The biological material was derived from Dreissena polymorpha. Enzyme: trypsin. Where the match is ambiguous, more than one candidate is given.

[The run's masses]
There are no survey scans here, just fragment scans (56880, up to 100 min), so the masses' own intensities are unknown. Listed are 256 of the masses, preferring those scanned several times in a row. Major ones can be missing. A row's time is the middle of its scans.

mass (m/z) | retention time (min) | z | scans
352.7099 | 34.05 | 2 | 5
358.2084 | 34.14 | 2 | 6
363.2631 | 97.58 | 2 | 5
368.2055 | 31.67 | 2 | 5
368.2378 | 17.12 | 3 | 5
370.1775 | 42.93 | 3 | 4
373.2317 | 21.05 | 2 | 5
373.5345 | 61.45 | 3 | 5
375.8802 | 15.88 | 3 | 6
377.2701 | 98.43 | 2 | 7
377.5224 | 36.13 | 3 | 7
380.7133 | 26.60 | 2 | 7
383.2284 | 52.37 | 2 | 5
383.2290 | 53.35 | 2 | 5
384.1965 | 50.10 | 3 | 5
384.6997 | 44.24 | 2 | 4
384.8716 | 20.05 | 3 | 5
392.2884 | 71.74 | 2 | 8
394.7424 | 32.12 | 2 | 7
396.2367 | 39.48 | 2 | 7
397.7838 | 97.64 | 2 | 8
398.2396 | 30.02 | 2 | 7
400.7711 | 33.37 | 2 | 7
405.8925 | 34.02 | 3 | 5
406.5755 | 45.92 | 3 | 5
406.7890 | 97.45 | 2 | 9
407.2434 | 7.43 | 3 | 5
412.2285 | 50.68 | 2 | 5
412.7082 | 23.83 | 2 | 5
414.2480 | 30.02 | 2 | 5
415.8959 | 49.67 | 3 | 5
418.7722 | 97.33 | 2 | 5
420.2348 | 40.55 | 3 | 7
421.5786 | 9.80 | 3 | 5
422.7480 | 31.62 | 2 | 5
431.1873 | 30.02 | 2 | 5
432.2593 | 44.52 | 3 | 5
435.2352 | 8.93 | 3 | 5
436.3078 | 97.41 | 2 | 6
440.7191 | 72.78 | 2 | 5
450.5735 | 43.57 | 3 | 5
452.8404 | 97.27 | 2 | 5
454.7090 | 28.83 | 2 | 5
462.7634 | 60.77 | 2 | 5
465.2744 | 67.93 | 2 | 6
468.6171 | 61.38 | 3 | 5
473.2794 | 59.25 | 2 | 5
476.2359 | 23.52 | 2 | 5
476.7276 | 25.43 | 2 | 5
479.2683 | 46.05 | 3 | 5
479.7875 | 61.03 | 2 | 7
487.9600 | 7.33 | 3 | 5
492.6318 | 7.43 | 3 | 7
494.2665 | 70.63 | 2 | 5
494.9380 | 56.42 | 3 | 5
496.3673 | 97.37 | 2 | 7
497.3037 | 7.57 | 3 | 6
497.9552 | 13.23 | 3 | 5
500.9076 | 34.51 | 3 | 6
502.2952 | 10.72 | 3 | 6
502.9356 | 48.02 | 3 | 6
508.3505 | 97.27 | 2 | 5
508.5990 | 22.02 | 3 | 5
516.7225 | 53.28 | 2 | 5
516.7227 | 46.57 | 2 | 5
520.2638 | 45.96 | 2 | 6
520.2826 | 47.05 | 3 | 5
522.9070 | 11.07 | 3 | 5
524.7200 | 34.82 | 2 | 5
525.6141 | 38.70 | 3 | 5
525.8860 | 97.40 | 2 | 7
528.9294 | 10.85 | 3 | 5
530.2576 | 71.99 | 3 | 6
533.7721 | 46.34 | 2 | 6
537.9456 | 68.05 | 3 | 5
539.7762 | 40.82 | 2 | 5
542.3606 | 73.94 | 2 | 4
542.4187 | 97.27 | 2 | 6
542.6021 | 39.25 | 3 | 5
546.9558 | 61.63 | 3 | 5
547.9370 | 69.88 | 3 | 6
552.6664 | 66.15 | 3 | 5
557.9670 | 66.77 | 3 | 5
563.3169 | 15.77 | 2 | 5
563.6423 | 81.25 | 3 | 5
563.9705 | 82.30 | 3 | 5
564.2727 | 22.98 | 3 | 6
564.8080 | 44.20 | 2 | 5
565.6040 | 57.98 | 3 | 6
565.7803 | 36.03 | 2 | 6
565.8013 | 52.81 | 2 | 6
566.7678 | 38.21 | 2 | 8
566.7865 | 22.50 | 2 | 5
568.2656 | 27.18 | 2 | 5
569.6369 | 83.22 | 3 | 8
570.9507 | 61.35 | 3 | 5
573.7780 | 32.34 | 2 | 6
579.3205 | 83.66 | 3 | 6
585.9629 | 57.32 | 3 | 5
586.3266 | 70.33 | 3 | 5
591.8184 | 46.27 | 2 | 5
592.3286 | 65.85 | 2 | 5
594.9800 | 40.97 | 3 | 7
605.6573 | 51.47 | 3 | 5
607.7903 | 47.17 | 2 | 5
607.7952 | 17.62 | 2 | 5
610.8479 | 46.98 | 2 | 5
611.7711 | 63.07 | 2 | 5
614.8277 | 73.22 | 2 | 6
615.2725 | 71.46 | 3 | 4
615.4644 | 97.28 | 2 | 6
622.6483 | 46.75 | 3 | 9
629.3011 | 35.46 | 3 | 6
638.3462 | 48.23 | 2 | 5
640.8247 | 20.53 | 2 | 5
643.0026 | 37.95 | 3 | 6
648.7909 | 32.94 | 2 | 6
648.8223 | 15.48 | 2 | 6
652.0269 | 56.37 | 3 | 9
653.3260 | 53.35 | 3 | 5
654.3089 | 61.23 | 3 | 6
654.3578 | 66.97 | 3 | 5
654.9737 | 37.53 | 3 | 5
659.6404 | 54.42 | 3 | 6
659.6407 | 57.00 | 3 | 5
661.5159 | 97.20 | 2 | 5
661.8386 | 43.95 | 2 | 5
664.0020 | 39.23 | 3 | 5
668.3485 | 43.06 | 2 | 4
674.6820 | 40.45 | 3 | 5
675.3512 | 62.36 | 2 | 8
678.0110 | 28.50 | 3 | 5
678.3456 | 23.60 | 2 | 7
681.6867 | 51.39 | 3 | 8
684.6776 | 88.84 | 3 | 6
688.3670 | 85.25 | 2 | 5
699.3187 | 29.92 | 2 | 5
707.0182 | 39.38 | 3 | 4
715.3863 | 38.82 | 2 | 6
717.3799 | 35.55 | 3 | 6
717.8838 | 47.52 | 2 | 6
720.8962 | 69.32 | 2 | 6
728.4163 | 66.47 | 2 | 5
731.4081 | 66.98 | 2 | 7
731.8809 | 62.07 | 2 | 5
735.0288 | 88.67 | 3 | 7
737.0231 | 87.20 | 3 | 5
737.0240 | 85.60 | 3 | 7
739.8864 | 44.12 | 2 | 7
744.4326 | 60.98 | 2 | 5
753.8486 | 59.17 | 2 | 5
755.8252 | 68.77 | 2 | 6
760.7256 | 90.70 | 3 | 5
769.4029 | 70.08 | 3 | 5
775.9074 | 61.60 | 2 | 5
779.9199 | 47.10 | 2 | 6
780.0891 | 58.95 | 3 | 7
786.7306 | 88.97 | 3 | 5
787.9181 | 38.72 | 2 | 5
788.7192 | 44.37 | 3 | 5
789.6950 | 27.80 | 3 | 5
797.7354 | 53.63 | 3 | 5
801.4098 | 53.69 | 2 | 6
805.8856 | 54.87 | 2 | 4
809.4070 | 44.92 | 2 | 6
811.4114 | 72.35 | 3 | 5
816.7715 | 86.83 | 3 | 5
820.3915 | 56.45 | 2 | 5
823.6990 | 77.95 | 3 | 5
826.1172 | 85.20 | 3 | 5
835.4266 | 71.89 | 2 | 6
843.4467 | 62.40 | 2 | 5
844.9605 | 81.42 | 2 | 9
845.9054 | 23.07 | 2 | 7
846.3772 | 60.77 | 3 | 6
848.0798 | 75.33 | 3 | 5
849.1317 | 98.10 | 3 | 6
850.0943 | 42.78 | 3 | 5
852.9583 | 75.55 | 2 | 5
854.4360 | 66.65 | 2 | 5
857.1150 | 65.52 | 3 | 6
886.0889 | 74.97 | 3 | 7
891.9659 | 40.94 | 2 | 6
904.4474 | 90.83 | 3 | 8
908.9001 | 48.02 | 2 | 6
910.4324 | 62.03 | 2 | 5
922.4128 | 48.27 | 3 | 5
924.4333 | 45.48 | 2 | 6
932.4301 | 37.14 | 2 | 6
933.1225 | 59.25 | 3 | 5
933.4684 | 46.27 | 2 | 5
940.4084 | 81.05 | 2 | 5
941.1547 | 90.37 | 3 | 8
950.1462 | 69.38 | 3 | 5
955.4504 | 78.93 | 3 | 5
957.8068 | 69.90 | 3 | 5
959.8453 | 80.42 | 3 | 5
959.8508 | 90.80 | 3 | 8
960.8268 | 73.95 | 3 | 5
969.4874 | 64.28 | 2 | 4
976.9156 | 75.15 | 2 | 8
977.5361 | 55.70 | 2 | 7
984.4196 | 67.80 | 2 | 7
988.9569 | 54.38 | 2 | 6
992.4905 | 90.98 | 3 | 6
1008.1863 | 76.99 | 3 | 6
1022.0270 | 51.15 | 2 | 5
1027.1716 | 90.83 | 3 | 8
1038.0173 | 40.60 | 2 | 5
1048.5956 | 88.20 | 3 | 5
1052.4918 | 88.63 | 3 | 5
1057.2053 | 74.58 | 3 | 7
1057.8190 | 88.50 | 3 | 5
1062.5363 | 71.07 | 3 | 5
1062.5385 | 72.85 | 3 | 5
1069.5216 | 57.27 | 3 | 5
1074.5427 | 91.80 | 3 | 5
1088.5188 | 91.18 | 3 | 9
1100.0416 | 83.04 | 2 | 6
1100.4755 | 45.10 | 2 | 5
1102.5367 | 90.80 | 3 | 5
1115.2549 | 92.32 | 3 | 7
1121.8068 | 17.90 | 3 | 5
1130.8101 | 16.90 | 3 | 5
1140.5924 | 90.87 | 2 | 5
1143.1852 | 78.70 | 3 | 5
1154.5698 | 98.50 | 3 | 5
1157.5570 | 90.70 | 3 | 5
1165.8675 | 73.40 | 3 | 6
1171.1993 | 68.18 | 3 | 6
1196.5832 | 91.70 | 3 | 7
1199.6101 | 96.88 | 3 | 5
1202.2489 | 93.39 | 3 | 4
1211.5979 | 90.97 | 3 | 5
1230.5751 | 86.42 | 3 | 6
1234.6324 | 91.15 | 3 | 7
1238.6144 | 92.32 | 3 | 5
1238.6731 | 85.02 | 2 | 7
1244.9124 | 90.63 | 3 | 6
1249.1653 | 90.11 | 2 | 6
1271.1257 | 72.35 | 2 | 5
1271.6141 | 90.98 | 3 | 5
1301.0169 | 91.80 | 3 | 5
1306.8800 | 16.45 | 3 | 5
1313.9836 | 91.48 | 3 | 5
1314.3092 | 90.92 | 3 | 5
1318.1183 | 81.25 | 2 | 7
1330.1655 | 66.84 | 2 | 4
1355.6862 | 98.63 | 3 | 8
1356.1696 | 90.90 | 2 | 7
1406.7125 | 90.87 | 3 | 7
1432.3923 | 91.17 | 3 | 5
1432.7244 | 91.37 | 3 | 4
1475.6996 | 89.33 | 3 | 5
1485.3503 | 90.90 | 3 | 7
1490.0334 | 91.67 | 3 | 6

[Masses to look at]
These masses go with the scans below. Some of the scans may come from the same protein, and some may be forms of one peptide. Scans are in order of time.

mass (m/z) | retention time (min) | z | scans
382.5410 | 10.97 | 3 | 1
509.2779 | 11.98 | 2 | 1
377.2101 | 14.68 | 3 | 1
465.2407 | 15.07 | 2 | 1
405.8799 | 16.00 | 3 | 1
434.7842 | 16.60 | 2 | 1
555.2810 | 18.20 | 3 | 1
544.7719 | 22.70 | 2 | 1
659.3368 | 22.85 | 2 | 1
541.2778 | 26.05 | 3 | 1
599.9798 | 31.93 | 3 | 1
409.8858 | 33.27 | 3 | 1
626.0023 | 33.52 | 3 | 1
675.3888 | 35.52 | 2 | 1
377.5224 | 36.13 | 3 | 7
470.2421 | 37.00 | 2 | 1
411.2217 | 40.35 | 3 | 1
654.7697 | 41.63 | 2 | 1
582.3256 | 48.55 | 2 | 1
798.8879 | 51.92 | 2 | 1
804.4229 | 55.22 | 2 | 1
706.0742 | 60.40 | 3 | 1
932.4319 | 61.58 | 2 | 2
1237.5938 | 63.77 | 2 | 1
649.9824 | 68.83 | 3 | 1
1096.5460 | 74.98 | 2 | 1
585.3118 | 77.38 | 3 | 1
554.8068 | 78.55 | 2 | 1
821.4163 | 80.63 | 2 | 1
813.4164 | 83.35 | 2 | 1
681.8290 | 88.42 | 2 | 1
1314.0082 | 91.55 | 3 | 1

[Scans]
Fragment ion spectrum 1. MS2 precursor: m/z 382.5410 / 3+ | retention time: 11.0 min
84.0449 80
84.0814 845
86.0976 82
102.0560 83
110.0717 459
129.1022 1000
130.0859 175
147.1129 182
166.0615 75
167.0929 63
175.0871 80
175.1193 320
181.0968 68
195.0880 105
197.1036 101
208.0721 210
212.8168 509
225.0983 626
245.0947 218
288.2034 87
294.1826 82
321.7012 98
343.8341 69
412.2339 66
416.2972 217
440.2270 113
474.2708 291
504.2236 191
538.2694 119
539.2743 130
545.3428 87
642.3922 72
Fragment assignments:
175.1193 y1
288.2034 y2
416.2972 y3
545.3428 y4
642.3922 y5
321.7012 y5 2+
504.2236 b4
440.2270 b4-CH4SO
84.0449 E-H2O immonium
84.0814 K-NH3 immonium
86.0976 L/I immonium
102.0560 E immonium
Call: M(ox)RAEPEKIR
ID confidence: very strong
Not ruled out: nothing close
From: Clathrin light chain (DPMN_021210, A0A9D4NMH8)

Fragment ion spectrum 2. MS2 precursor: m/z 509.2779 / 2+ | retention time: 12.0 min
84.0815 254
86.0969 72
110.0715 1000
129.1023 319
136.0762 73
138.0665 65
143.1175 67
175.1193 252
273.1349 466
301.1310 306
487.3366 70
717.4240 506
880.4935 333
Fragment assignments:
175.1193 y1
487.3366 y4
717.4240 y6
880.4935 y7
301.1310 b2
273.1349 a2
84.0815 K-NH3 immonium
86.0969 L/I immonium
110.0715 H immonium
136.0762 Y immonium
Call: HYTEAIKR
ID confidence: strong
Not ruled out: nothing close
From: Stress-induced-phosphoprotein 1 (DPMN_087731, A0A9D4KSW9)

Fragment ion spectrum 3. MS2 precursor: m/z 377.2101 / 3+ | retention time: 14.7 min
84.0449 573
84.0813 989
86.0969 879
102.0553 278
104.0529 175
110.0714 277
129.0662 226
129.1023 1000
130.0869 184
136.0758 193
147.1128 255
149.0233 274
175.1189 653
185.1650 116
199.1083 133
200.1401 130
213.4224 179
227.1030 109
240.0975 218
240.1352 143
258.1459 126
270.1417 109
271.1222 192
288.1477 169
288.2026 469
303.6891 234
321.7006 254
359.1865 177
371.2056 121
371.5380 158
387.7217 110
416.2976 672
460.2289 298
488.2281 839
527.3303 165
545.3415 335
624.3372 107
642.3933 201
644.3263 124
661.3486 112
Compared with scan 1, this peptide measures about 15.99 Da lighter. Recurring here: scan 1's y1, y2, y3, y4, y5 and y5 2+. Shifted by that mass: that scan's b4 to 488.2281.
Fragment assignments:
175.1189 y1
288.2026 y2
416.2976 y3
545.3415 y4
642.3933 y5
321.7006 y5 2+
288.1477 b2
359.1865 b3
488.2281 b4
200.1401 y3-NH3 2+
527.3303 y4-H2O
270.1417 b2-H2O
271.1222 b2-NH3
371.2056 prec-H2O 3+
371.5380 prec-NH3 3+
199.1083 int(EP-CO)
227.1030 int(EP)
240.1352 int(EK-H2O)
258.1459 int(EK)
84.0449 E-H2O immonium
84.0813 K-NH3 immonium
86.0969 L/I immonium
102.0553 E immonium
104.0529 M immonium
Call: MRAEPEKIR
ID confidence: very strong
Not ruled out: nothing close
From: Clathrin light chain (DPMN_021210, A0A9D4NMH8)

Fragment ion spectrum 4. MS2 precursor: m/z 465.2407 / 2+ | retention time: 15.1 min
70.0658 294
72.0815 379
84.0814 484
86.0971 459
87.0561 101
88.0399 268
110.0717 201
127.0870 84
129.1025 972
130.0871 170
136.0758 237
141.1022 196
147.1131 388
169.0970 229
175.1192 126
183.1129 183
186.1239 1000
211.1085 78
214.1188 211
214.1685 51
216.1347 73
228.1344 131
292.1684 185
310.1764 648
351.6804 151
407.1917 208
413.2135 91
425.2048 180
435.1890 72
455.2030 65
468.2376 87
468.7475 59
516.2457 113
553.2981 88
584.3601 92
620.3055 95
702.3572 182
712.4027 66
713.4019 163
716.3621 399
Fragment assignments:
147.1131 y1
310.1764 y2
425.2048 y3
553.2981 y4
716.3621 y5
214.1188 b2
620.3055 b5
129.1025 y1-H2O
130.0871 y1-NH3
292.1684 y2-H2O
407.1917 y3-H2O
87.0561 a1
186.1239 a2
72.0815 V immonium
84.0814 K-NH3 immonium
88.0399 D immonium
136.0758 Y immonium
Call: NVYKDYK
ID confidence: very strong
Not ruled out: nothing close
From: dynamin GTPase (DPMN_149681, A0A9D4J4X5)

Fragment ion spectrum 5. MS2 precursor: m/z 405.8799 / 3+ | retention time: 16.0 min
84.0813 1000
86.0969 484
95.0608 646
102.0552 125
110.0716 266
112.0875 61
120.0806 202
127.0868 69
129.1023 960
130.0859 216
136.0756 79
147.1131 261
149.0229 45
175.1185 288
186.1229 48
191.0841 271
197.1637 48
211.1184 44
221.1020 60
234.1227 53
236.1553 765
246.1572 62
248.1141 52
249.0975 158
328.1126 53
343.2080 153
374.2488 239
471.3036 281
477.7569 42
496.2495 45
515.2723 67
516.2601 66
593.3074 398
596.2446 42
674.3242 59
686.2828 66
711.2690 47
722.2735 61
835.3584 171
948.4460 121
Fragment assignments:
147.1131 y1
374.2488 y3
471.3036 y4
236.1553 y4 2+
477.7569 y8 2+
515.2723 b4
129.1023 y1-H2O
130.0859 y1-NH3
234.1227 a2
328.1126 int(PDD)
516.2601 int(FRPD)
84.0813 K-NH3 immonium
112.0875 R-NH3 immonium
120.0806 F immonium
Call: NFRPDDPARK
ID confidence: strong
Not ruled out: nothing close
From: dynamin GTPase (DPMN_149681, A0A9D4J4X5)

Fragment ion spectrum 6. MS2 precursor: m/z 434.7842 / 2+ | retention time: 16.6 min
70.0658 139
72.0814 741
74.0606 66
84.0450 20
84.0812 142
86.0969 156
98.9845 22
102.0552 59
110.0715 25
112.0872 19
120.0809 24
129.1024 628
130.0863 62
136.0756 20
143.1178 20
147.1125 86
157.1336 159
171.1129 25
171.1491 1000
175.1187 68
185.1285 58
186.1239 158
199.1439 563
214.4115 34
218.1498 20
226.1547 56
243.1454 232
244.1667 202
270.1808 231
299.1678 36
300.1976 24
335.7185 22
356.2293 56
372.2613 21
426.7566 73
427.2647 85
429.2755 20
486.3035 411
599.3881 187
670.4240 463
Fragment assignments:
147.1125 y1
244.1667 y2
372.2613 y3
486.3035 y5
599.3881 y6
300.1976 y6 2+
670.4240 y7
335.7185 y7 2+
199.1439 b2
270.1808 b3
129.1024 y1-H2O
130.0863 y1-NH3
226.1547 y2-H2O
171.1491 a2
143.1178 int(VA-CO)
157.1336 int(AI-CO)
171.1129 int(VA)
185.1285 int(AI)
186.1239 int(GK)
243.1454 int(GGK)
356.2293 int(IGGK)
70.0658 P immonium
72.0814 V immonium
84.0812 K-NH3 immonium
86.0969 L/I immonium
Call: VVAIGGKPK
ID confidence: very strong
Not ruled out: nothing close
From: K Homology domain-containing protein (DPMN_115852, A0A9D4QU55)

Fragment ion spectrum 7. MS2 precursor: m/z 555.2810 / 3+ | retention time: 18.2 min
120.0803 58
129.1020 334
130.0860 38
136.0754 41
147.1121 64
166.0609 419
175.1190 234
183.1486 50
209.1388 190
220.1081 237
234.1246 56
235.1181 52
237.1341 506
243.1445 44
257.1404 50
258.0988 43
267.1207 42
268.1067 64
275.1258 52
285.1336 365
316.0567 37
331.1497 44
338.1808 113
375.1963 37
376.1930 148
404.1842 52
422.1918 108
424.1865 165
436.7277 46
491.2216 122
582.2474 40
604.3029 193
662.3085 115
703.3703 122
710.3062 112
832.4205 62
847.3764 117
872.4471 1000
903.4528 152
Fragment assignments:
175.1190 y1
376.1930 y3
491.2216 y4
604.3029 y5
703.3703 y6
903.4528 y8
285.1336 b2
422.1918 b3
832.4205 b7
267.1207 b2-H2O
404.1842 b3-H2O
257.1404 a2
120.0803 F immonium
Call: FHHPNKAEVIDNSR
ID confidence: very strong
Not ruled out: nothing close
From: Protein arginine N-methyltransferase 5 (DPMN_126207, A0A9D4H2X1)

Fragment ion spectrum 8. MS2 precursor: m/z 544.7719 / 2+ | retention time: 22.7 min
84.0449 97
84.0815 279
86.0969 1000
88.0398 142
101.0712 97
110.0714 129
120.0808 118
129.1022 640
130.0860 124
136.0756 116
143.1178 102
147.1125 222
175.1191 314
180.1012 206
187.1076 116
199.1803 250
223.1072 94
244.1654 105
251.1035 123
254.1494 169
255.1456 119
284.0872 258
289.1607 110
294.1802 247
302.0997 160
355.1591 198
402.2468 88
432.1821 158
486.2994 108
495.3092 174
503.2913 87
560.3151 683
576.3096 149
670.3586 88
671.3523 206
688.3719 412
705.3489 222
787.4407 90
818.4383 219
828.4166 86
Fragment assignments:
175.1191 y1
289.1607 y2
402.2468 y3
503.2913 y4
560.3151 y5
688.3719 y6
787.4407 y7
302.0997 b3
670.3586 y6-H2O
671.3523 y6-NH3
284.0872 b3-H2O
84.0449 E-H2O immonium
86.0969 L/I immonium
88.0398 D immonium
101.0712 Q immonium
Call: EGDVQGTINR
ID confidence: very strong
Not ruled out: nothing close
From: Ubiquitin-activating enzyme E1 C-terminal domain-containing protein (DPMN_103395, A0A9D4H8D5)

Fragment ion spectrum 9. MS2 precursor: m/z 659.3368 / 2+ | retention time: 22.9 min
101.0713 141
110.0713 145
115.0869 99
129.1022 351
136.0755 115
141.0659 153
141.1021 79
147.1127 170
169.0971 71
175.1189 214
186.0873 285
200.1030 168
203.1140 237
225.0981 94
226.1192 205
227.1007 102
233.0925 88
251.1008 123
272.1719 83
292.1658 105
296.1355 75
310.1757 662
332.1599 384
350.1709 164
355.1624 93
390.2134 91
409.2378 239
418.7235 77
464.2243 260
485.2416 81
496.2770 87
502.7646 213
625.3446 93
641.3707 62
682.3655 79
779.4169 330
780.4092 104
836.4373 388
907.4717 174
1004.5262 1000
Fragment assignments:
175.1189 y1
272.1719 y2
625.3446 y6
682.3655 y7
779.4169 y8
390.2134 y8 2+
836.4373 y9
418.7235 y9 2+
907.4717 y10
1004.5262 y11
502.7646 y11 2+
186.0873 b3
296.1355 b4-H2O
464.2243 b6-H2O
141.1021 int(PA-CO)
169.0971 int(PA)
200.1030 int(AQ)
226.1192 int(QP)
101.0713 Q immonium
Call: GGAQPAGPGPANAPR
ID confidence: very strong
Not ruled out: nothing close
From: dynamin GTPase (DPMN_149681, A0A9D4J4X5)

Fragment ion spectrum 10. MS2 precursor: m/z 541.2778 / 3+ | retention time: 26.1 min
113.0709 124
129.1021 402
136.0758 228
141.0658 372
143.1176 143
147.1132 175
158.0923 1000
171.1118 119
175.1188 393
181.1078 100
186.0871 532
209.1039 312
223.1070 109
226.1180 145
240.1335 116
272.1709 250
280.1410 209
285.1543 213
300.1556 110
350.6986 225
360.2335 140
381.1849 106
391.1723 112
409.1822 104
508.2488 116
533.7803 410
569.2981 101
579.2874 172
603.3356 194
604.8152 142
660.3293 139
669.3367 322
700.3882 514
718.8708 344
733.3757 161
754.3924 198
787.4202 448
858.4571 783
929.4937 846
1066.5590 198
Fragment assignments:
175.1188 y1
360.2335 y3
603.3356 y5
700.3882 y6
350.6986 y6 2+
787.4202 y7
858.4571 y8
929.4937 y9
1066.5590 y10
533.7803 y10 2+
569.2981 y11 2+
604.8152 y12 2+
669.3367 y13 2+
718.8708 y14 2+
754.3924 y15 2+
186.0871 b2
285.1543 b3
660.3293 y13-H2O 2+
158.0923 a2
143.1176 int(AV-CO)
171.1118 int(AV)
181.1078 int(AH-CO)
209.1039 int(AH)
280.1410 int(AAH)
300.1556 int(AVE)
409.1822 int(EAAH)
Call: NAVEAAHAASPGWGKR
ID confidence: very strong
Not ruled out: nothing close
From: Aldehyde dehydrogenase domain-containing protein (DPMN_053372, A0A9D4HNS4)

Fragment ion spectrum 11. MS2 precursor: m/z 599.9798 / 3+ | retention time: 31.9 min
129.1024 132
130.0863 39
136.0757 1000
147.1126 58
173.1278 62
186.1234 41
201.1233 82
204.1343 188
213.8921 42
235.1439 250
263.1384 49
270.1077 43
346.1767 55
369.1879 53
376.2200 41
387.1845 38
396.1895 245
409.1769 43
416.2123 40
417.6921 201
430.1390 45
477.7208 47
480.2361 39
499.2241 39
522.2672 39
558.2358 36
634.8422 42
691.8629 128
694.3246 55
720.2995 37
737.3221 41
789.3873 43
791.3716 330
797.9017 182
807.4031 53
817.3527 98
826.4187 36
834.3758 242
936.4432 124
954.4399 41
Fragment assignments:
147.1126 y1
204.1343 y2
416.2123 y4
369.1879 b3
480.2361 b8 2+
634.8422 b11 2+
691.8629 b12 2+
797.9017 b14 2+
826.4187 b15 2+
129.1024 y1-H2O
130.0863 y1-NH3
186.1234 y2-H2O
789.3873 b14-NH3 2+
270.1077 int(PDG)
136.0757 Y immonium
Call: RPDAEYARPVINPDGK
ID confidence: strong
Not ruled out: nothing close
From: Aldehyde dehydrogenase domain-containing protein (DPMN_053372, A0A9D4HNS4)

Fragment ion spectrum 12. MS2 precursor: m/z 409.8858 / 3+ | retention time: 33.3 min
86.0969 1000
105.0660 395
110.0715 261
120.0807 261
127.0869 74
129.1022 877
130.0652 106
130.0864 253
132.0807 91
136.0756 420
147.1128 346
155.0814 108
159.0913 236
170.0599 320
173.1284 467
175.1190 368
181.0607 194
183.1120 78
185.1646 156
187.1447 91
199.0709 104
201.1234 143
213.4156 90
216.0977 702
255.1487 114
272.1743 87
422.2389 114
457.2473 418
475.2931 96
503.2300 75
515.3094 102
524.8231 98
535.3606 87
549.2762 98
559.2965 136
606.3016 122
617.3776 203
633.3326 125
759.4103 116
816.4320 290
Fragment assignments:
147.1128 y1
422.2389 y4
559.2965 y5
759.4103 y7
816.4320 y8
457.2473 y9 2+
216.0977 b2
129.1022 y1-H2O
130.0864 y1-NH3
199.0709 b2-NH3
127.0869 int(PG-CO)
155.0814 int(PG)
173.1284 int(SI-CO)
183.1120 int(SI-H2O)
201.1234 int(SI)
86.0969 L/I immonium
110.0715 H immonium
120.0807 F immonium
Call: SQVPGSIHAGFK
ID confidence: very strong
Not ruled out: nothing close
From: Ubiquitin-activating enzyme E1 C-terminal domain-containing protein (DPMN_103395, A0A9D4H8D5)

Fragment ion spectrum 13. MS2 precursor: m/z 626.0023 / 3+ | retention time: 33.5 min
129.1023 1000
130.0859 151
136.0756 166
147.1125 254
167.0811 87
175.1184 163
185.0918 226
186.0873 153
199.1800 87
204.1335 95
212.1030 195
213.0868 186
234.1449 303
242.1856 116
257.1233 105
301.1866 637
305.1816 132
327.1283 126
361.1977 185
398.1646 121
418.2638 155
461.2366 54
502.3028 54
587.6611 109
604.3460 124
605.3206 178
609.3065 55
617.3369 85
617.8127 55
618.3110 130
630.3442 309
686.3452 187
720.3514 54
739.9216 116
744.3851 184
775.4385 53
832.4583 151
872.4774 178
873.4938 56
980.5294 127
Fragment assignments:
147.1125 y1
234.1449 y2
305.1816 y3
418.2638 y4
630.3442 y6
744.3851 y7
872.4774 y8
739.9216 y13 2+
775.4385 y14 2+
832.4583 y15 2+
587.6611 y16 3+
213.0868 b2
327.1283 b3
398.1646 b4
129.1023 y1-H2O
130.0859 y1-NH3
185.0918 a2
Call: DPNALKDHLKNPDIASK
ID confidence: very strong
Not ruled out: nothing close
From: Stress-induced-phosphoprotein 1 (DPMN_087731, A0A9D4KSW9)

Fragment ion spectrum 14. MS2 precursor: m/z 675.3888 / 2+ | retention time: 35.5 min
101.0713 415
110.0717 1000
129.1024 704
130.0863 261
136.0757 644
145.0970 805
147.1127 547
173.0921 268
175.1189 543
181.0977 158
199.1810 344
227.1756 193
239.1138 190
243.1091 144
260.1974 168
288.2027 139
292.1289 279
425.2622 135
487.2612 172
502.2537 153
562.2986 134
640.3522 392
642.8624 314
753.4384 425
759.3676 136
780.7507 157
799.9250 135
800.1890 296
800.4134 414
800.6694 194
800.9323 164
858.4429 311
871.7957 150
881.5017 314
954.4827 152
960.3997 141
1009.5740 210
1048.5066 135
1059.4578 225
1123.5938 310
Fragment assignments:
175.1189 y1
288.2027 y2
425.2622 y3
640.3522 y5
753.4384 y6
881.5017 y7
1123.5938 y9
562.2986 y9 2+
227.1756 b2
199.1810 a2
101.0713 Q immonium
110.0717 H immonium
Call: ILNQQLTNHIR
ID confidence: very strong
Not ruled out: nothing close
From: dynamin GTPase (DPMN_149681, A0A9D4J4X5)

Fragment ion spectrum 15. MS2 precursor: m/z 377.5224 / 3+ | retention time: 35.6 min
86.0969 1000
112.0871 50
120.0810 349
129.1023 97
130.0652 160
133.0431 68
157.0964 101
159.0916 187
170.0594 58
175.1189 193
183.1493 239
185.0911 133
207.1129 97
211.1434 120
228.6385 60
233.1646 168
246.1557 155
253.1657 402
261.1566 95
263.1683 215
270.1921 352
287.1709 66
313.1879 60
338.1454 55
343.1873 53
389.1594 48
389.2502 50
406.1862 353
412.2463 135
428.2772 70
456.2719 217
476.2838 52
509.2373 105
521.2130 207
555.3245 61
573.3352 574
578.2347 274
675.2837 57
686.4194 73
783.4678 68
Fragment assignments: no ion series assigned
Call: no confident match
Part of the spectrum fits: IFSPLPSKGGK, 3+, precursor 377.56. Ions: y3 261.1566, y4 389.2502, y5 476.2838, y6 573.3352, y7 686.4194, y8 783.4678

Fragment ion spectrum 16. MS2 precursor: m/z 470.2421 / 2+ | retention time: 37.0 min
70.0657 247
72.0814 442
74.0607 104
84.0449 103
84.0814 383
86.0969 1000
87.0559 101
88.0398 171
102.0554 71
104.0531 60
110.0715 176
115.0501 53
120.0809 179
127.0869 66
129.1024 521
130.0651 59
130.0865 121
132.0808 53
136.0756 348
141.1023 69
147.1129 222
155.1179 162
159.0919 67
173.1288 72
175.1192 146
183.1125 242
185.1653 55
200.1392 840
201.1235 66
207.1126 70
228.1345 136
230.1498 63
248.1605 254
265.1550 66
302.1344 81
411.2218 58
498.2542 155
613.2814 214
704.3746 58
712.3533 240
Fragment assignments:
147.1129 y1
248.1605 y2
411.2218 y3
498.2542 y4
613.2814 y5
712.3533 y6
228.1345 b2
129.1024 y1-H2O
130.0865 y1-NH3
230.1498 y2-H2O
87.0559 a1
200.1392 a2
302.1344 int(VDS)
72.0814 V immonium
74.0607 T immonium
84.0814 K-NH3 immonium
86.0969 L/I immonium
88.0398 D immonium
136.0756 Y immonium
Call: NLVDSYTK
ID confidence: very strong
Not ruled out: nothing close
From: dynamin GTPase (DPMN_149681, A0A9D4J4X5)

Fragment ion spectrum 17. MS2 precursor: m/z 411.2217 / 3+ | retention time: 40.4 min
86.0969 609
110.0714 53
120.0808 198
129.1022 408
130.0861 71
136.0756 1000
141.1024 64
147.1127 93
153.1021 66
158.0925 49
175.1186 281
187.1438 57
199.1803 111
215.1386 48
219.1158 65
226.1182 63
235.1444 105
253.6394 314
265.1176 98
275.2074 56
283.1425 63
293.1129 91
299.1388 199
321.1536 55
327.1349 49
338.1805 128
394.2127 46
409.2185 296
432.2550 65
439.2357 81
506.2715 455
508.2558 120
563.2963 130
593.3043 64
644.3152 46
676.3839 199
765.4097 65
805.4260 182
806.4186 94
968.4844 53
Fragment assignments:
175.1186 y1
338.1805 y2
409.2185 y3
506.2715 y4
253.6394 y4 2+
593.3043 y5
439.2357 b3
158.0925 y1-NH3
321.1536 y2-NH3
805.4260 b7-H2O
86.0969 L/I immonium
120.0808 F immonium
136.0756 Y immonium
Call: KYFLSSPAYR
ID confidence: very strong
Not ruled out: nothing close
From: dynamin GTPase (DPMN_149681, A0A9D4J4X5)

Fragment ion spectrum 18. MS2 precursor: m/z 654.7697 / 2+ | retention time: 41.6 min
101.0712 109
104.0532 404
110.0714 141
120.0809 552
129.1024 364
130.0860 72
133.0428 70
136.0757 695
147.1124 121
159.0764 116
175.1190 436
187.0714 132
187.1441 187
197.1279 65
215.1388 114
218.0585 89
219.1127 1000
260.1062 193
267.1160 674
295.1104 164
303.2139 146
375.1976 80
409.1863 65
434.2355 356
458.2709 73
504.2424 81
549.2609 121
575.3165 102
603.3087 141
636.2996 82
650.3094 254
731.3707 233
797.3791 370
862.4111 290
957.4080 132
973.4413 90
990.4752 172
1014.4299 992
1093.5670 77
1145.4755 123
Fragment assignments:
175.1190 y1
434.2355 y4
549.2609 y5
650.3094 y6
797.3791 y7
957.4080 y8
1014.4299 y9
1145.4755 y10
295.1104 b2
267.1160 a2
159.0764 int(SA)
218.0585 int(GC(cam))
104.0532 M immonium
120.0809 F immonium
133.0428 C(cam) immonium
136.0757 Y immonium
Call: YMGC(cam)FTDTSAR
ID confidence: very strong
Not ruled out: nothing close
From: a variant or close relative of EGF-like domain-containing protein (DPMN_134243, A0A9D4FZI2)

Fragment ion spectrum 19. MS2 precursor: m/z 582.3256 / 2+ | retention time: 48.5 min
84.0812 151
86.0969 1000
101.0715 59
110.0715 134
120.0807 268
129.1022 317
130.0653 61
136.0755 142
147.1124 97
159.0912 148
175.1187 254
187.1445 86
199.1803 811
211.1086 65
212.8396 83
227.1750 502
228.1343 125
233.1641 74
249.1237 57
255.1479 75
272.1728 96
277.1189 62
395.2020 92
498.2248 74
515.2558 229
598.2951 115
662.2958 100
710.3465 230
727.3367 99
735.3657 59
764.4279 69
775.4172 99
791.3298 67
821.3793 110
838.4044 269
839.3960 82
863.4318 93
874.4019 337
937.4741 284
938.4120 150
Fragment assignments:
175.1187 y1
395.2020 y3
710.3465 y6
838.4044 y7
937.4741 y8
227.1750 b2
821.3793 y7-NH3
199.1803 a2
228.1343 int(VQ)
86.0969 L/I immonium
101.0715 Q immonium
136.0755 Y immonium
Call: LLVQESVYGR
ID confidence: very strong
Not ruled out: nothing close
From: Aldehyde dehydrogenase domain-containing protein (DPMN_053372, A0A9D4HNS4)

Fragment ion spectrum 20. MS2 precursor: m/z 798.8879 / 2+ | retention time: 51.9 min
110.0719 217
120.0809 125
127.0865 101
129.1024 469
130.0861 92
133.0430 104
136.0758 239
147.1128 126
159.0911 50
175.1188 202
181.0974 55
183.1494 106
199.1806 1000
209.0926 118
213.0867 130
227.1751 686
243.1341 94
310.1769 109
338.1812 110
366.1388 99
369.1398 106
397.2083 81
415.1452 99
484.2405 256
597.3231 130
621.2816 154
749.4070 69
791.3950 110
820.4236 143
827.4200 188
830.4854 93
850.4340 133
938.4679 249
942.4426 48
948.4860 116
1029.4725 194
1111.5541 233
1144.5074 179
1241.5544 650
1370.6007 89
Fragment assignments:
175.1188 y1
749.4070 y7
820.4236 y8
948.4860 y9
1111.5541 y10
369.1398 b4-H2O
120.0809 F immonium
136.0758 Y immonium
Call: EGAEVYQATASFPAR
ID confidence: strong
Not ruled out: nothing close
From: Aldehyde dehydrogenase domain-containing protein (DPMN_053372, A0A9D4HNS4)

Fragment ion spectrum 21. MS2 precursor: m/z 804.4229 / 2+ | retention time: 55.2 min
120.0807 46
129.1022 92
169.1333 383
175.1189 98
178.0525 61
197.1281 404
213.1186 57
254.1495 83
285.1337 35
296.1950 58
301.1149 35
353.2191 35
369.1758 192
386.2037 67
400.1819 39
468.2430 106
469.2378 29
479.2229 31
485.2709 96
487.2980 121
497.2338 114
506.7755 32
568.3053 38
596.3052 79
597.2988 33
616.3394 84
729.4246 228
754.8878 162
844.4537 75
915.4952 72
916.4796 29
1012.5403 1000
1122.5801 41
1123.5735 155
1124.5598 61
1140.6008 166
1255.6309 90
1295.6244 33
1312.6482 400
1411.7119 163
Fragment assignments:
175.1189 y1
487.2980 y4
616.3394 y5
729.4246 y6
844.4537 y7
915.4952 y8
1012.5403 y9
506.7755 y9 2+
1140.6008 y10
1255.6309 y11
1312.6482 y12
1411.7119 y13
754.8878 y14 2+
197.1281 b2
296.1950 b3
353.2191 b4
468.2430 b5
596.3052 b6
1122.5801 y10-H2O
1123.5735 y10-NH3
1295.6244 y12-NH3
169.1333 a2
568.3053 a6
254.1495 int(PVG)
301.1149 int(GDQ)
369.1758 int(PVGD)
400.1819 int(VGDQ)
497.2338 int(PVGDQ)
Call: VPVGDQPADIEAQIR
ID confidence: very strong
Not ruled out: nothing close
From: dynamin GTPase (DPMN_149681, A0A9D4J4X5)

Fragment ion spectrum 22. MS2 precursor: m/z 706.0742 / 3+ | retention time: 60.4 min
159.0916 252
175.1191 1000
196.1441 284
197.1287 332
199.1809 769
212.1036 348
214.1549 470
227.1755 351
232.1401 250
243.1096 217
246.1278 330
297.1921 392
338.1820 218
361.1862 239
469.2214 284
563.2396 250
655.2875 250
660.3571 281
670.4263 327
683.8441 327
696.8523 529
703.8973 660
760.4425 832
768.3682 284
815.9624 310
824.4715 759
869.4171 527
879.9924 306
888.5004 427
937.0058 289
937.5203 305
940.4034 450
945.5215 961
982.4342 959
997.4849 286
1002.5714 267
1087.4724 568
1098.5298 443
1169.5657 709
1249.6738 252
Against scan 14, this peptide measures about 766.44 Da heavier. Shared peaks include that scan's b2 and y1. Moved by the same mass, divided by the ion's charge: scan 14's y9 2+ to 945.5215 (y16 2+ here).
Fragment assignments:
175.1191 y1
670.4263 y6
703.8973 y12 2+
760.4425 y13 2+
824.4715 y14 2+
888.5004 y15 2+
945.5215 y16 2+
227.1755 b2
815.9624 y14-NH3 2+
879.9924 y15-NH3 2+
937.0058 y16-NH3 2+
199.1809 a2
243.1096 int(NQ)
Call: ILNQQLTNHIRDTLPALR
ID confidence: strong
Not ruled out: nothing close
From: dynamin GTPase (DPMN_149681, A0A9D4J4X5)

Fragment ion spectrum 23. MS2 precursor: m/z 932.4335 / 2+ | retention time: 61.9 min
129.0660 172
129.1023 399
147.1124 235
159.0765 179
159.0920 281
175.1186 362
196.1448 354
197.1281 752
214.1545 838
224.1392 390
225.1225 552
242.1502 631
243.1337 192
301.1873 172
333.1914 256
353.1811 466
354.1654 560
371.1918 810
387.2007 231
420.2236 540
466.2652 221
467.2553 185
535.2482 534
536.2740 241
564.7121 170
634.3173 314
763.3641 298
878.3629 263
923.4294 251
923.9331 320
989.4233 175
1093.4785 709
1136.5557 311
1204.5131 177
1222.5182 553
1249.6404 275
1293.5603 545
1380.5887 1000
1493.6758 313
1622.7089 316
Fragment assignments:
147.1124 y1
333.1914 y2
420.2236 y3
535.2482 y4
634.3173 y5
763.3641 y6
1093.4785 y9
1222.5182 y10
1293.5603 y11
1380.5887 y12
1493.6758 y13
1622.7089 y14
242.1502 b2
371.1918 b3
129.1023 y1-H2O
989.4233 y8-NH3
1204.5131 y10-H2O
224.1392 b2-H2O
225.1225 b2-NH3
353.1811 b3-H2O
354.1654 b3-NH3
466.2652 b4-H2O
214.1545 a2
923.4294 prec-H2O 2+
159.0765 int(SA)
243.1337 int(LE)
159.0920 W immonium
923.9331 prec-H2O 2+ 13C
Call: QLELSAESQDEVDSWK
ID confidence: very strong
Not ruled out: nothing close
From: dynamin GTPase (DPMN_149681, A0A9D4J4X5)

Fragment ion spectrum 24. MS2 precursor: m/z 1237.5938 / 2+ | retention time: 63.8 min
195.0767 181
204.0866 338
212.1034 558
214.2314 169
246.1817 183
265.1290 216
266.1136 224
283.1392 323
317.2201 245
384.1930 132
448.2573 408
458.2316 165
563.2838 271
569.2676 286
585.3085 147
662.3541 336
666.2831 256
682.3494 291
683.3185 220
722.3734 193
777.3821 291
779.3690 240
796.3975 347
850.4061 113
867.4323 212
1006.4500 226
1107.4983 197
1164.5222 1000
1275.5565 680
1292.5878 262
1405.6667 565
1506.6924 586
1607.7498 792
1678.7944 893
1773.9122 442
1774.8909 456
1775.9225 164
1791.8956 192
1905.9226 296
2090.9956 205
Fragment assignments:
246.1817 y2
317.2201 y3
448.2573 y4
563.2838 y5
662.3541 y6
777.3821 y7
1006.4500 y9
1107.4983 y10
1164.5222 y11
1292.5878 y12
1405.6667 y13
1506.6924 y14
1607.7498 y15
1678.7944 y16
1791.8956 y17
1905.9226 y18
2090.9956 y20
212.1034 b2
283.1392 b3
384.1930 b4
569.2676 b6
683.3185 b7
796.3975 b8
867.4323 b9
1275.5565 y12-NH3
195.0767 b2-NH3
265.1290 b3-H2O
266.1136 b3-NH3
666.2831 b7-NH3
779.3690 b8-NH3
850.4061 b9-NH3
Call: NPATGQNLATTLQGTNDDVDMAVK
ID confidence: very strong
Not ruled out: nothing close
From: Aldehyde dehydrogenase domain-containing protein (DPMN_053372, A0A9D4HNS4)

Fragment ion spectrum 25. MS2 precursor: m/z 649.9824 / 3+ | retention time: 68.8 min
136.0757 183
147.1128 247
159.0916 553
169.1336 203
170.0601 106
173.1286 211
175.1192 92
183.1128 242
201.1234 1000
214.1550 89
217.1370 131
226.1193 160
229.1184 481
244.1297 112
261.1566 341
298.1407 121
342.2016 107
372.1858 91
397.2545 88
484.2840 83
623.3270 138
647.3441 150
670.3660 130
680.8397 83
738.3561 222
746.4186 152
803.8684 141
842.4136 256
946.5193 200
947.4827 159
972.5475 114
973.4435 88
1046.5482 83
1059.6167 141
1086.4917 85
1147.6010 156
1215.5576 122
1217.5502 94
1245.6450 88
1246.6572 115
Fragment assignments:
147.1128 y1
261.1566 y2
972.5475 y8
1245.6450 y11
623.3270 y11 2+
680.8397 y12 2+
738.3561 y13 2+
803.8684 y14 2+
229.1184 b2
342.2016 b3
244.1297 y2-NH3
372.1858 y3-H2O
201.1234 a2
1246.6572 y11 13C
Call: LDLMDDGTDAREILENK
ID confidence: very strong
Not ruled out: nothing close
From: dynamin GTPase (DPMN_149681, A0A9D4J4X5)

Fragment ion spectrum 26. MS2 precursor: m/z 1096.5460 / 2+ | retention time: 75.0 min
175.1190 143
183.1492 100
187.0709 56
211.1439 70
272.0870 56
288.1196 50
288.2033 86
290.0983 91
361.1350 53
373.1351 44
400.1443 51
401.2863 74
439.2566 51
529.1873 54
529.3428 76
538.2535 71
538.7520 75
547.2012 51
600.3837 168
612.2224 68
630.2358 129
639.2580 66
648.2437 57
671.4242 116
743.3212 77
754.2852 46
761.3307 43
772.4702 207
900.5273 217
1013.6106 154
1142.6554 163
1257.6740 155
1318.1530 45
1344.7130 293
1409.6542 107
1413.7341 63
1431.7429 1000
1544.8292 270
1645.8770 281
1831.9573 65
Fragment assignments:
175.1190 y1
288.2033 y2
401.2863 y3
529.3428 y4
600.3837 y5
671.4242 y6
772.4702 y7
900.5273 y8
1013.6106 y9
1142.6554 y10
1257.6740 y11
1344.7130 y12
1431.7429 y13
1544.8292 y14
1645.8770 y15
1831.9573 y17
290.0983 b3
361.1350 b4
547.2012 b6
648.2437 b7
761.3307 b8
1413.7341 y13-H2O
272.0870 b3-H2O
400.1443 b5-H2O
529.1873 b6-H2O
630.2358 b7-H2O
743.3212 b8-H2O
187.0709 int(DA)
288.1196 int(GET)
373.1351 int(DAGE)
Call: SSDAGETISSDELQTAAQIIR
ID confidence: strong
Not ruled out: nothing close
From: Ubiquitin-activating enzyme E1 C-terminal domain-containing protein (DPMN_103395, A0A9D4H8D5)

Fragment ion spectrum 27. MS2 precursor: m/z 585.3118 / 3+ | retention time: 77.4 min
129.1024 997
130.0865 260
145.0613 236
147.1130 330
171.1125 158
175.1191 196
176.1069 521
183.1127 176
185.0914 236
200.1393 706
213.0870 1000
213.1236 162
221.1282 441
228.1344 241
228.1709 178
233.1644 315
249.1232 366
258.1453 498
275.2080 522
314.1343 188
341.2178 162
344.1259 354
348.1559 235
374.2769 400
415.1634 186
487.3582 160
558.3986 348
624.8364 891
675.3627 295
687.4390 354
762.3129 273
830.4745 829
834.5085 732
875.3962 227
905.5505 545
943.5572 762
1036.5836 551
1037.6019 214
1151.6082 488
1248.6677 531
Fragment assignments:
147.1130 y1
275.2080 y2
374.2769 y3
487.3582 y4
558.3986 y5
687.4390 y6
834.5085 y7
905.5505 y8
1036.5836 y9
1151.6082 y10
1248.6677 y11
624.8364 y11 2+
675.3627 y12 2+
145.0613 b2
258.1453 b3
129.1024 y1-H2O
130.0865 y1-NH3
171.1125 int(GL)
185.0914 int(PD-CO)
213.0870 int(PD)
221.1282 int(FT-CO)
228.1709 int(VK)
249.1232 int(FT)
314.1343 int(TPD)
344.1259 int(PDM)
348.1559 int(AFE)
415.1634 int(PDMA)
Call: SGLFTPDMAFEAIVKK
ID confidence: very strong
Not ruled out: nothing close
From: dynamin GTPase (DPMN_149681, A0A9D4J4X5)

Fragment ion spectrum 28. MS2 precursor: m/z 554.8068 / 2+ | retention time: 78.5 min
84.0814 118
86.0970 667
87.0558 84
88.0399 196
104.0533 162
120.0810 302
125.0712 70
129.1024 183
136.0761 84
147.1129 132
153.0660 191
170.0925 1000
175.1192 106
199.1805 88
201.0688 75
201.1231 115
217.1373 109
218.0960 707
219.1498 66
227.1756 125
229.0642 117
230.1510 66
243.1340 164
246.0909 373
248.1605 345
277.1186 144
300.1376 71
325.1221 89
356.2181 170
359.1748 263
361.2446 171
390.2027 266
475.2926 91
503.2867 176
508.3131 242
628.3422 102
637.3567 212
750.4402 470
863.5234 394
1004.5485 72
Fragment assignments:
147.1129 y1
248.1605 y2
361.2446 y3
508.3131 y4
637.3567 y5
750.4402 y6
863.5234 y7
246.0909 b2
359.1748 b3
129.1024 y1-H2O
230.1510 y2-H2O
229.0642 b2-NH3
87.0558 a1
218.0960 a2
199.1805 int(LL-CO)
227.1756 int(LL)
243.1340 int(LE)
277.1186 int(EF)
356.2181 int(LLE)
390.2027 int(LEF)
503.2867 int(LLEF)
84.0814 K-NH3 immonium
86.0970 L/I immonium
104.0533 M immonium
120.0810 F immonium
Call: NMLLEFITK
ID confidence: very strong
Not ruled out: nothing close
From: dynamin GTPase (DPMN_149681, A0A9D4J4X5)

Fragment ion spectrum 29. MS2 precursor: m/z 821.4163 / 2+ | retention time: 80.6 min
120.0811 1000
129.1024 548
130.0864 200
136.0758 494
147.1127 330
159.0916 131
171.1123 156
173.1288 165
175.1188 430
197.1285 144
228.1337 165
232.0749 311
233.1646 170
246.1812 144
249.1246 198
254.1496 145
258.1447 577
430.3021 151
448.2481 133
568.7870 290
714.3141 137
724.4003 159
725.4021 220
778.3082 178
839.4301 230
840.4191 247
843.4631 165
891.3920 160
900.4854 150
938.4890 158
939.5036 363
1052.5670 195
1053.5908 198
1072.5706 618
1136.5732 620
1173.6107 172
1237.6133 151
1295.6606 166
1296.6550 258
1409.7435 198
Compared with scan 27, the neutral mass is about 112.10 Da lighter. Shared peaks include that scan's b3 and y1. Moved by the same mass, divided by the ion's charge: that scan's y11 to 1136.5732 (y10 here), y11 2+ to 568.7870 (y10 2+ here).
Fragment assignments:
147.1127 y1
246.1812 y2
430.3021 y4
1136.5732 y10
568.7870 y10 2+
1237.6133 y11
258.1447 b3
129.1024 y1-H2O
130.0864 y1-NH3
1072.5706 y10-CH4SO
1173.6107 y11-CH4SO
120.0811 F immonium
Call: SGLFTPDM(ox)AFEAIVK
ID confidence: strong
Not ruled out: nothing close
From: dynamin GTPase (DPMN_149681, A0A9D4J4X5)

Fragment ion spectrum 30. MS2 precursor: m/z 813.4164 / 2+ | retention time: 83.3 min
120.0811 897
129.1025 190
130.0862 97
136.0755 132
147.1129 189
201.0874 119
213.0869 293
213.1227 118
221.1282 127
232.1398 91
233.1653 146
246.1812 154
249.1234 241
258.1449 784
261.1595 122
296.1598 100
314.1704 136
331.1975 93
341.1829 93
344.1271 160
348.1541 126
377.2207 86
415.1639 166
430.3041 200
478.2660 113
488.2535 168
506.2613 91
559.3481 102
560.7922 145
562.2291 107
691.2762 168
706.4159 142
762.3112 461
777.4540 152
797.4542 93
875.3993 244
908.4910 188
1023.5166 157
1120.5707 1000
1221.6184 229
Relative to scan 29, the neutral mass is about 16.00 Da lighter. The peaks in common include that scan's b3, y1, y2 and y4. Shifted by that mass, divided by the ion's charge: scan 29's y10 to 1120.5707, y10 2+ to 560.7922, y11 to 1221.6184.
Fragment assignments:
147.1129 y1
246.1812 y2
430.3041 y4
559.3481 y5
706.4159 y6
777.4540 y7
908.4910 y8
1023.5166 y9
1120.5707 y10
560.7922 y10 2+
1221.6184 y11
258.1449 b3
506.2613 b5
129.1025 y1-H2O
130.0862 y1-NH3
488.2535 b5-H2O
478.2660 a5
201.0874 int(EA)
213.0869 int(PD)
221.1282 int(FT-CO)
233.1653 int(LF-CO)
249.1234 int(FT)
261.1595 int(LF)
296.1598 int(EAI-H2O)
314.1704 int(EAI)
344.1271 int(PDM)
348.1541 int(AFE)
415.1639 int(PDMA)
562.2291 int(PDMAF)
691.2762 int(PDMAFE)
120.0811 F immonium
Call: SGLFTPDMAFEAIVK
ID confidence: very strong
Not ruled out: nothing close
From: dynamin GTPase (DPMN_149681, A0A9D4J4X5)

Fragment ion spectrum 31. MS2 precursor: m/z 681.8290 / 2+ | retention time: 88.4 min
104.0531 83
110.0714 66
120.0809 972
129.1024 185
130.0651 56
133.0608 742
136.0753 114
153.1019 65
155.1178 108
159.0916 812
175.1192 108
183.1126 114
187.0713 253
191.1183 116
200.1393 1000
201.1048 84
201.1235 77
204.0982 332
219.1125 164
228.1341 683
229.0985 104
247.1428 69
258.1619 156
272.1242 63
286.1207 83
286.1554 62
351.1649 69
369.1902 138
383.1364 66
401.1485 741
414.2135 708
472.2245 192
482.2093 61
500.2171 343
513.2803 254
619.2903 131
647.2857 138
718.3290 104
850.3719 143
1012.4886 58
Fragment assignments:
133.0608 y1
204.0982 y2
351.1649 y3
850.3719 y8
228.1341 b2
414.2135 b3
513.2803 b4
1012.4886 b9
187.0713 y2-NH3
200.1393 a2
191.1183 int(FA-CO)
201.1048 int(PM-CO)
219.1125 int(FA)
229.0985 int(PM)
247.1428 int(VF)
258.1619 int(WV-CO)
272.1242 int(GDV)
286.1207 int(PMG)
286.1554 int(WV)
401.1485 int(PMGD)
500.2171 int(PMGDV)
647.2857 int(PMGDVF)
104.0531 M immonium
120.0809 F immonium
159.0916 W immonium
Call: NIWVPMGDVFAN
ID confidence: very strong
Not ruled out: nothing close
From: Aldehyde dehydrogenase domain-containing protein (DPMN_053372, A0A9D4HNS4)

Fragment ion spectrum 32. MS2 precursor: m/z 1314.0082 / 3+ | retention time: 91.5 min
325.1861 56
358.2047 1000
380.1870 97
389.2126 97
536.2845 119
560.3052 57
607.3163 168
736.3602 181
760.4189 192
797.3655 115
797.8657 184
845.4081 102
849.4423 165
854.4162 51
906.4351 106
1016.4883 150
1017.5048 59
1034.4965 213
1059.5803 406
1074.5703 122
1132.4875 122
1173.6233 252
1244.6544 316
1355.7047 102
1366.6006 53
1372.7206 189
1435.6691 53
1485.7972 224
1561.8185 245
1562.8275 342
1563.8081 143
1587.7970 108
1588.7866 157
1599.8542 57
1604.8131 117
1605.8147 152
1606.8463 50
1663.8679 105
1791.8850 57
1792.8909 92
Fragment assignments: no ion series assigned
Call: unassigned

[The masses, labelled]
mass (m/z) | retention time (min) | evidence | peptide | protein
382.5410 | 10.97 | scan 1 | M(ox)RAEPEKIR | Clathrin light chain (A0A9D4NMH8)
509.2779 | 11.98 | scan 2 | HYTEAIKR | Stress-induced-phosphoprotein 1 (A0A9D4KSW9)
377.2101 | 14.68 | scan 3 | MRAEPEKIR | Clathrin light chain (A0A9D4NMH8)
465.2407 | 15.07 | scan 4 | NVYKDYK | dynamin GTPase (A0A9D4J4X5)
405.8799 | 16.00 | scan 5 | NFRPDDPARK | dynamin GTPase (A0A9D4J4X5)
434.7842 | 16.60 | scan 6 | VVAIGGKPK | K Homology domain-containing protein (A0A9D4QU55)
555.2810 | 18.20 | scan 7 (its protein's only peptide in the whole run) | FHHPNKAEVIDNSR | Protein arginine N-methyltransferase 5 (A0A9D4H2X1) (rests on one peptide)
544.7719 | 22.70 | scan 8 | EGDVQGTINR | Ubiquitin-activating enzyme E1 C-terminal domain-containing protein (A0A9D4H8D5)
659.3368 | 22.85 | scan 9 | GGAQPAGPGPANAPR | dynamin GTPase (A0A9D4J4X5)
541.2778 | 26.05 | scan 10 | NAVEAAHAASPGWGKR | Aldehyde dehydrogenase domain-containing protein (A0A9D4HNS4)
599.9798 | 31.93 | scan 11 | RPDAEYARPVINPDGK | Aldehyde dehydrogenase domain-containing protein (A0A9D4HNS4)
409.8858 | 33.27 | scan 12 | SQVPGSIHAGFK | Ubiquitin-activating enzyme E1 C-terminal domain-containing protein (A0A9D4H8D5)
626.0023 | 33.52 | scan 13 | DPNALKDHLKNPDIASK | Stress-induced-phosphoprotein 1 (A0A9D4KSW9)
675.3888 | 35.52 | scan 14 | ILNQQLTNHIR | dynamin GTPase (A0A9D4J4X5)
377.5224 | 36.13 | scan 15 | not assigned | -
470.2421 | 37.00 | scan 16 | NLVDSYTK | dynamin GTPase (A0A9D4J4X5)
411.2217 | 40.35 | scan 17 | KYFLSSPAYR | dynamin GTPase (A0A9D4J4X5)
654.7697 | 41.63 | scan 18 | YMGC(cam)FTDTSAR | a variant or close relative of EGF-like domain-containing protein (A0A9D4FZI2)
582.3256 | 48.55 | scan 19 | LLVQESVYGR | Aldehyde dehydrogenase domain-containing protein (A0A9D4HNS4)
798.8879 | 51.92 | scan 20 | EGAEVYQATASFPAR | Aldehyde dehydrogenase domain-containing protein (A0A9D4HNS4)
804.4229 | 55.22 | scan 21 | VPVGDQPADIEAQIR | dynamin GTPase (A0A9D4J4X5)
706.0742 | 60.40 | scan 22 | ILNQQLTNHIRDTLPALR | dynamin GTPase (A0A9D4J4X5)
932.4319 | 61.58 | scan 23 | QLELSAESQDEVDSWK | dynamin GTPase (A0A9D4J4X5)
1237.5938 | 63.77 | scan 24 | NPATGQNLATTLQGTNDDVDMAVK | Aldehyde dehydrogenase domain-containing protein (A0A9D4HNS4)
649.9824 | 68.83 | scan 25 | LDLMDDGTDAREILENK | dynamin GTPase (A0A9D4J4X5)
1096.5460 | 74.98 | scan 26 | SSDAGETISSDELQTAAQIIR | Ubiquitin-activating enzyme E1 C-terminal domain-containing protein (A0A9D4H8D5)
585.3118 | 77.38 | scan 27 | SGLFTPDMAFEAIVKK | dynamin GTPase (A0A9D4J4X5)
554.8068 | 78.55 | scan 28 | NMLLEFITK | dynamin GTPase (A0A9D4J4X5)
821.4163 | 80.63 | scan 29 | SGLFTPDM(ox)AFEAIVK | dynamin GTPase (A0A9D4J4X5)
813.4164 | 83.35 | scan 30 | SGLFTPDMAFEAIVK | dynamin GTPase (A0A9D4J4X5)
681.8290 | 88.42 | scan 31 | NIWVPMGDVFAN | Aldehyde dehydrogenase domain-containing protein (A0A9D4HNS4)
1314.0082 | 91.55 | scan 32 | not assigned | -

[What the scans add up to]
- Scans 2 and 13: 2 peptides of Stress-induced-phosphoprotein 1 (DPMN_087731, A0A9D4KSW9). These scans cover residues 11-18 and 140-156 of its 169 residues.
- Scans 4, 5, 9, 14, 16, 17, 21, 22, 23, 25, 27, 28, 29 and 30: 13 peptides of dynamin GTPase (DPMN_149681, A0A9D4J4X5). These scans cover residues 89-112, 153-169, 203-212, 226-243, 262-271, 346-361, 537-559, 601-608 and 785-799 of its 811 residues.
- Scans 8, 12 and 26: 3 peptides of Ubiquitin-activating enzyme E1 C-terminal domain-containing protein (DPMN_103395, A0A9D4H8D5). These scans cover residues 77-86, 287-298 and 766-786 of its 1006 residues.
- Scans 10, 11, 19, 20, 24 and 31: 6 peptides of Aldehyde dehydrogenase domain-containing protein (DPMN_053372, A0A9D4HNS4). These scans cover residues 65-88, 317-326, 372-386, 552-567, 582-597 and 811-822 of its 822 residues.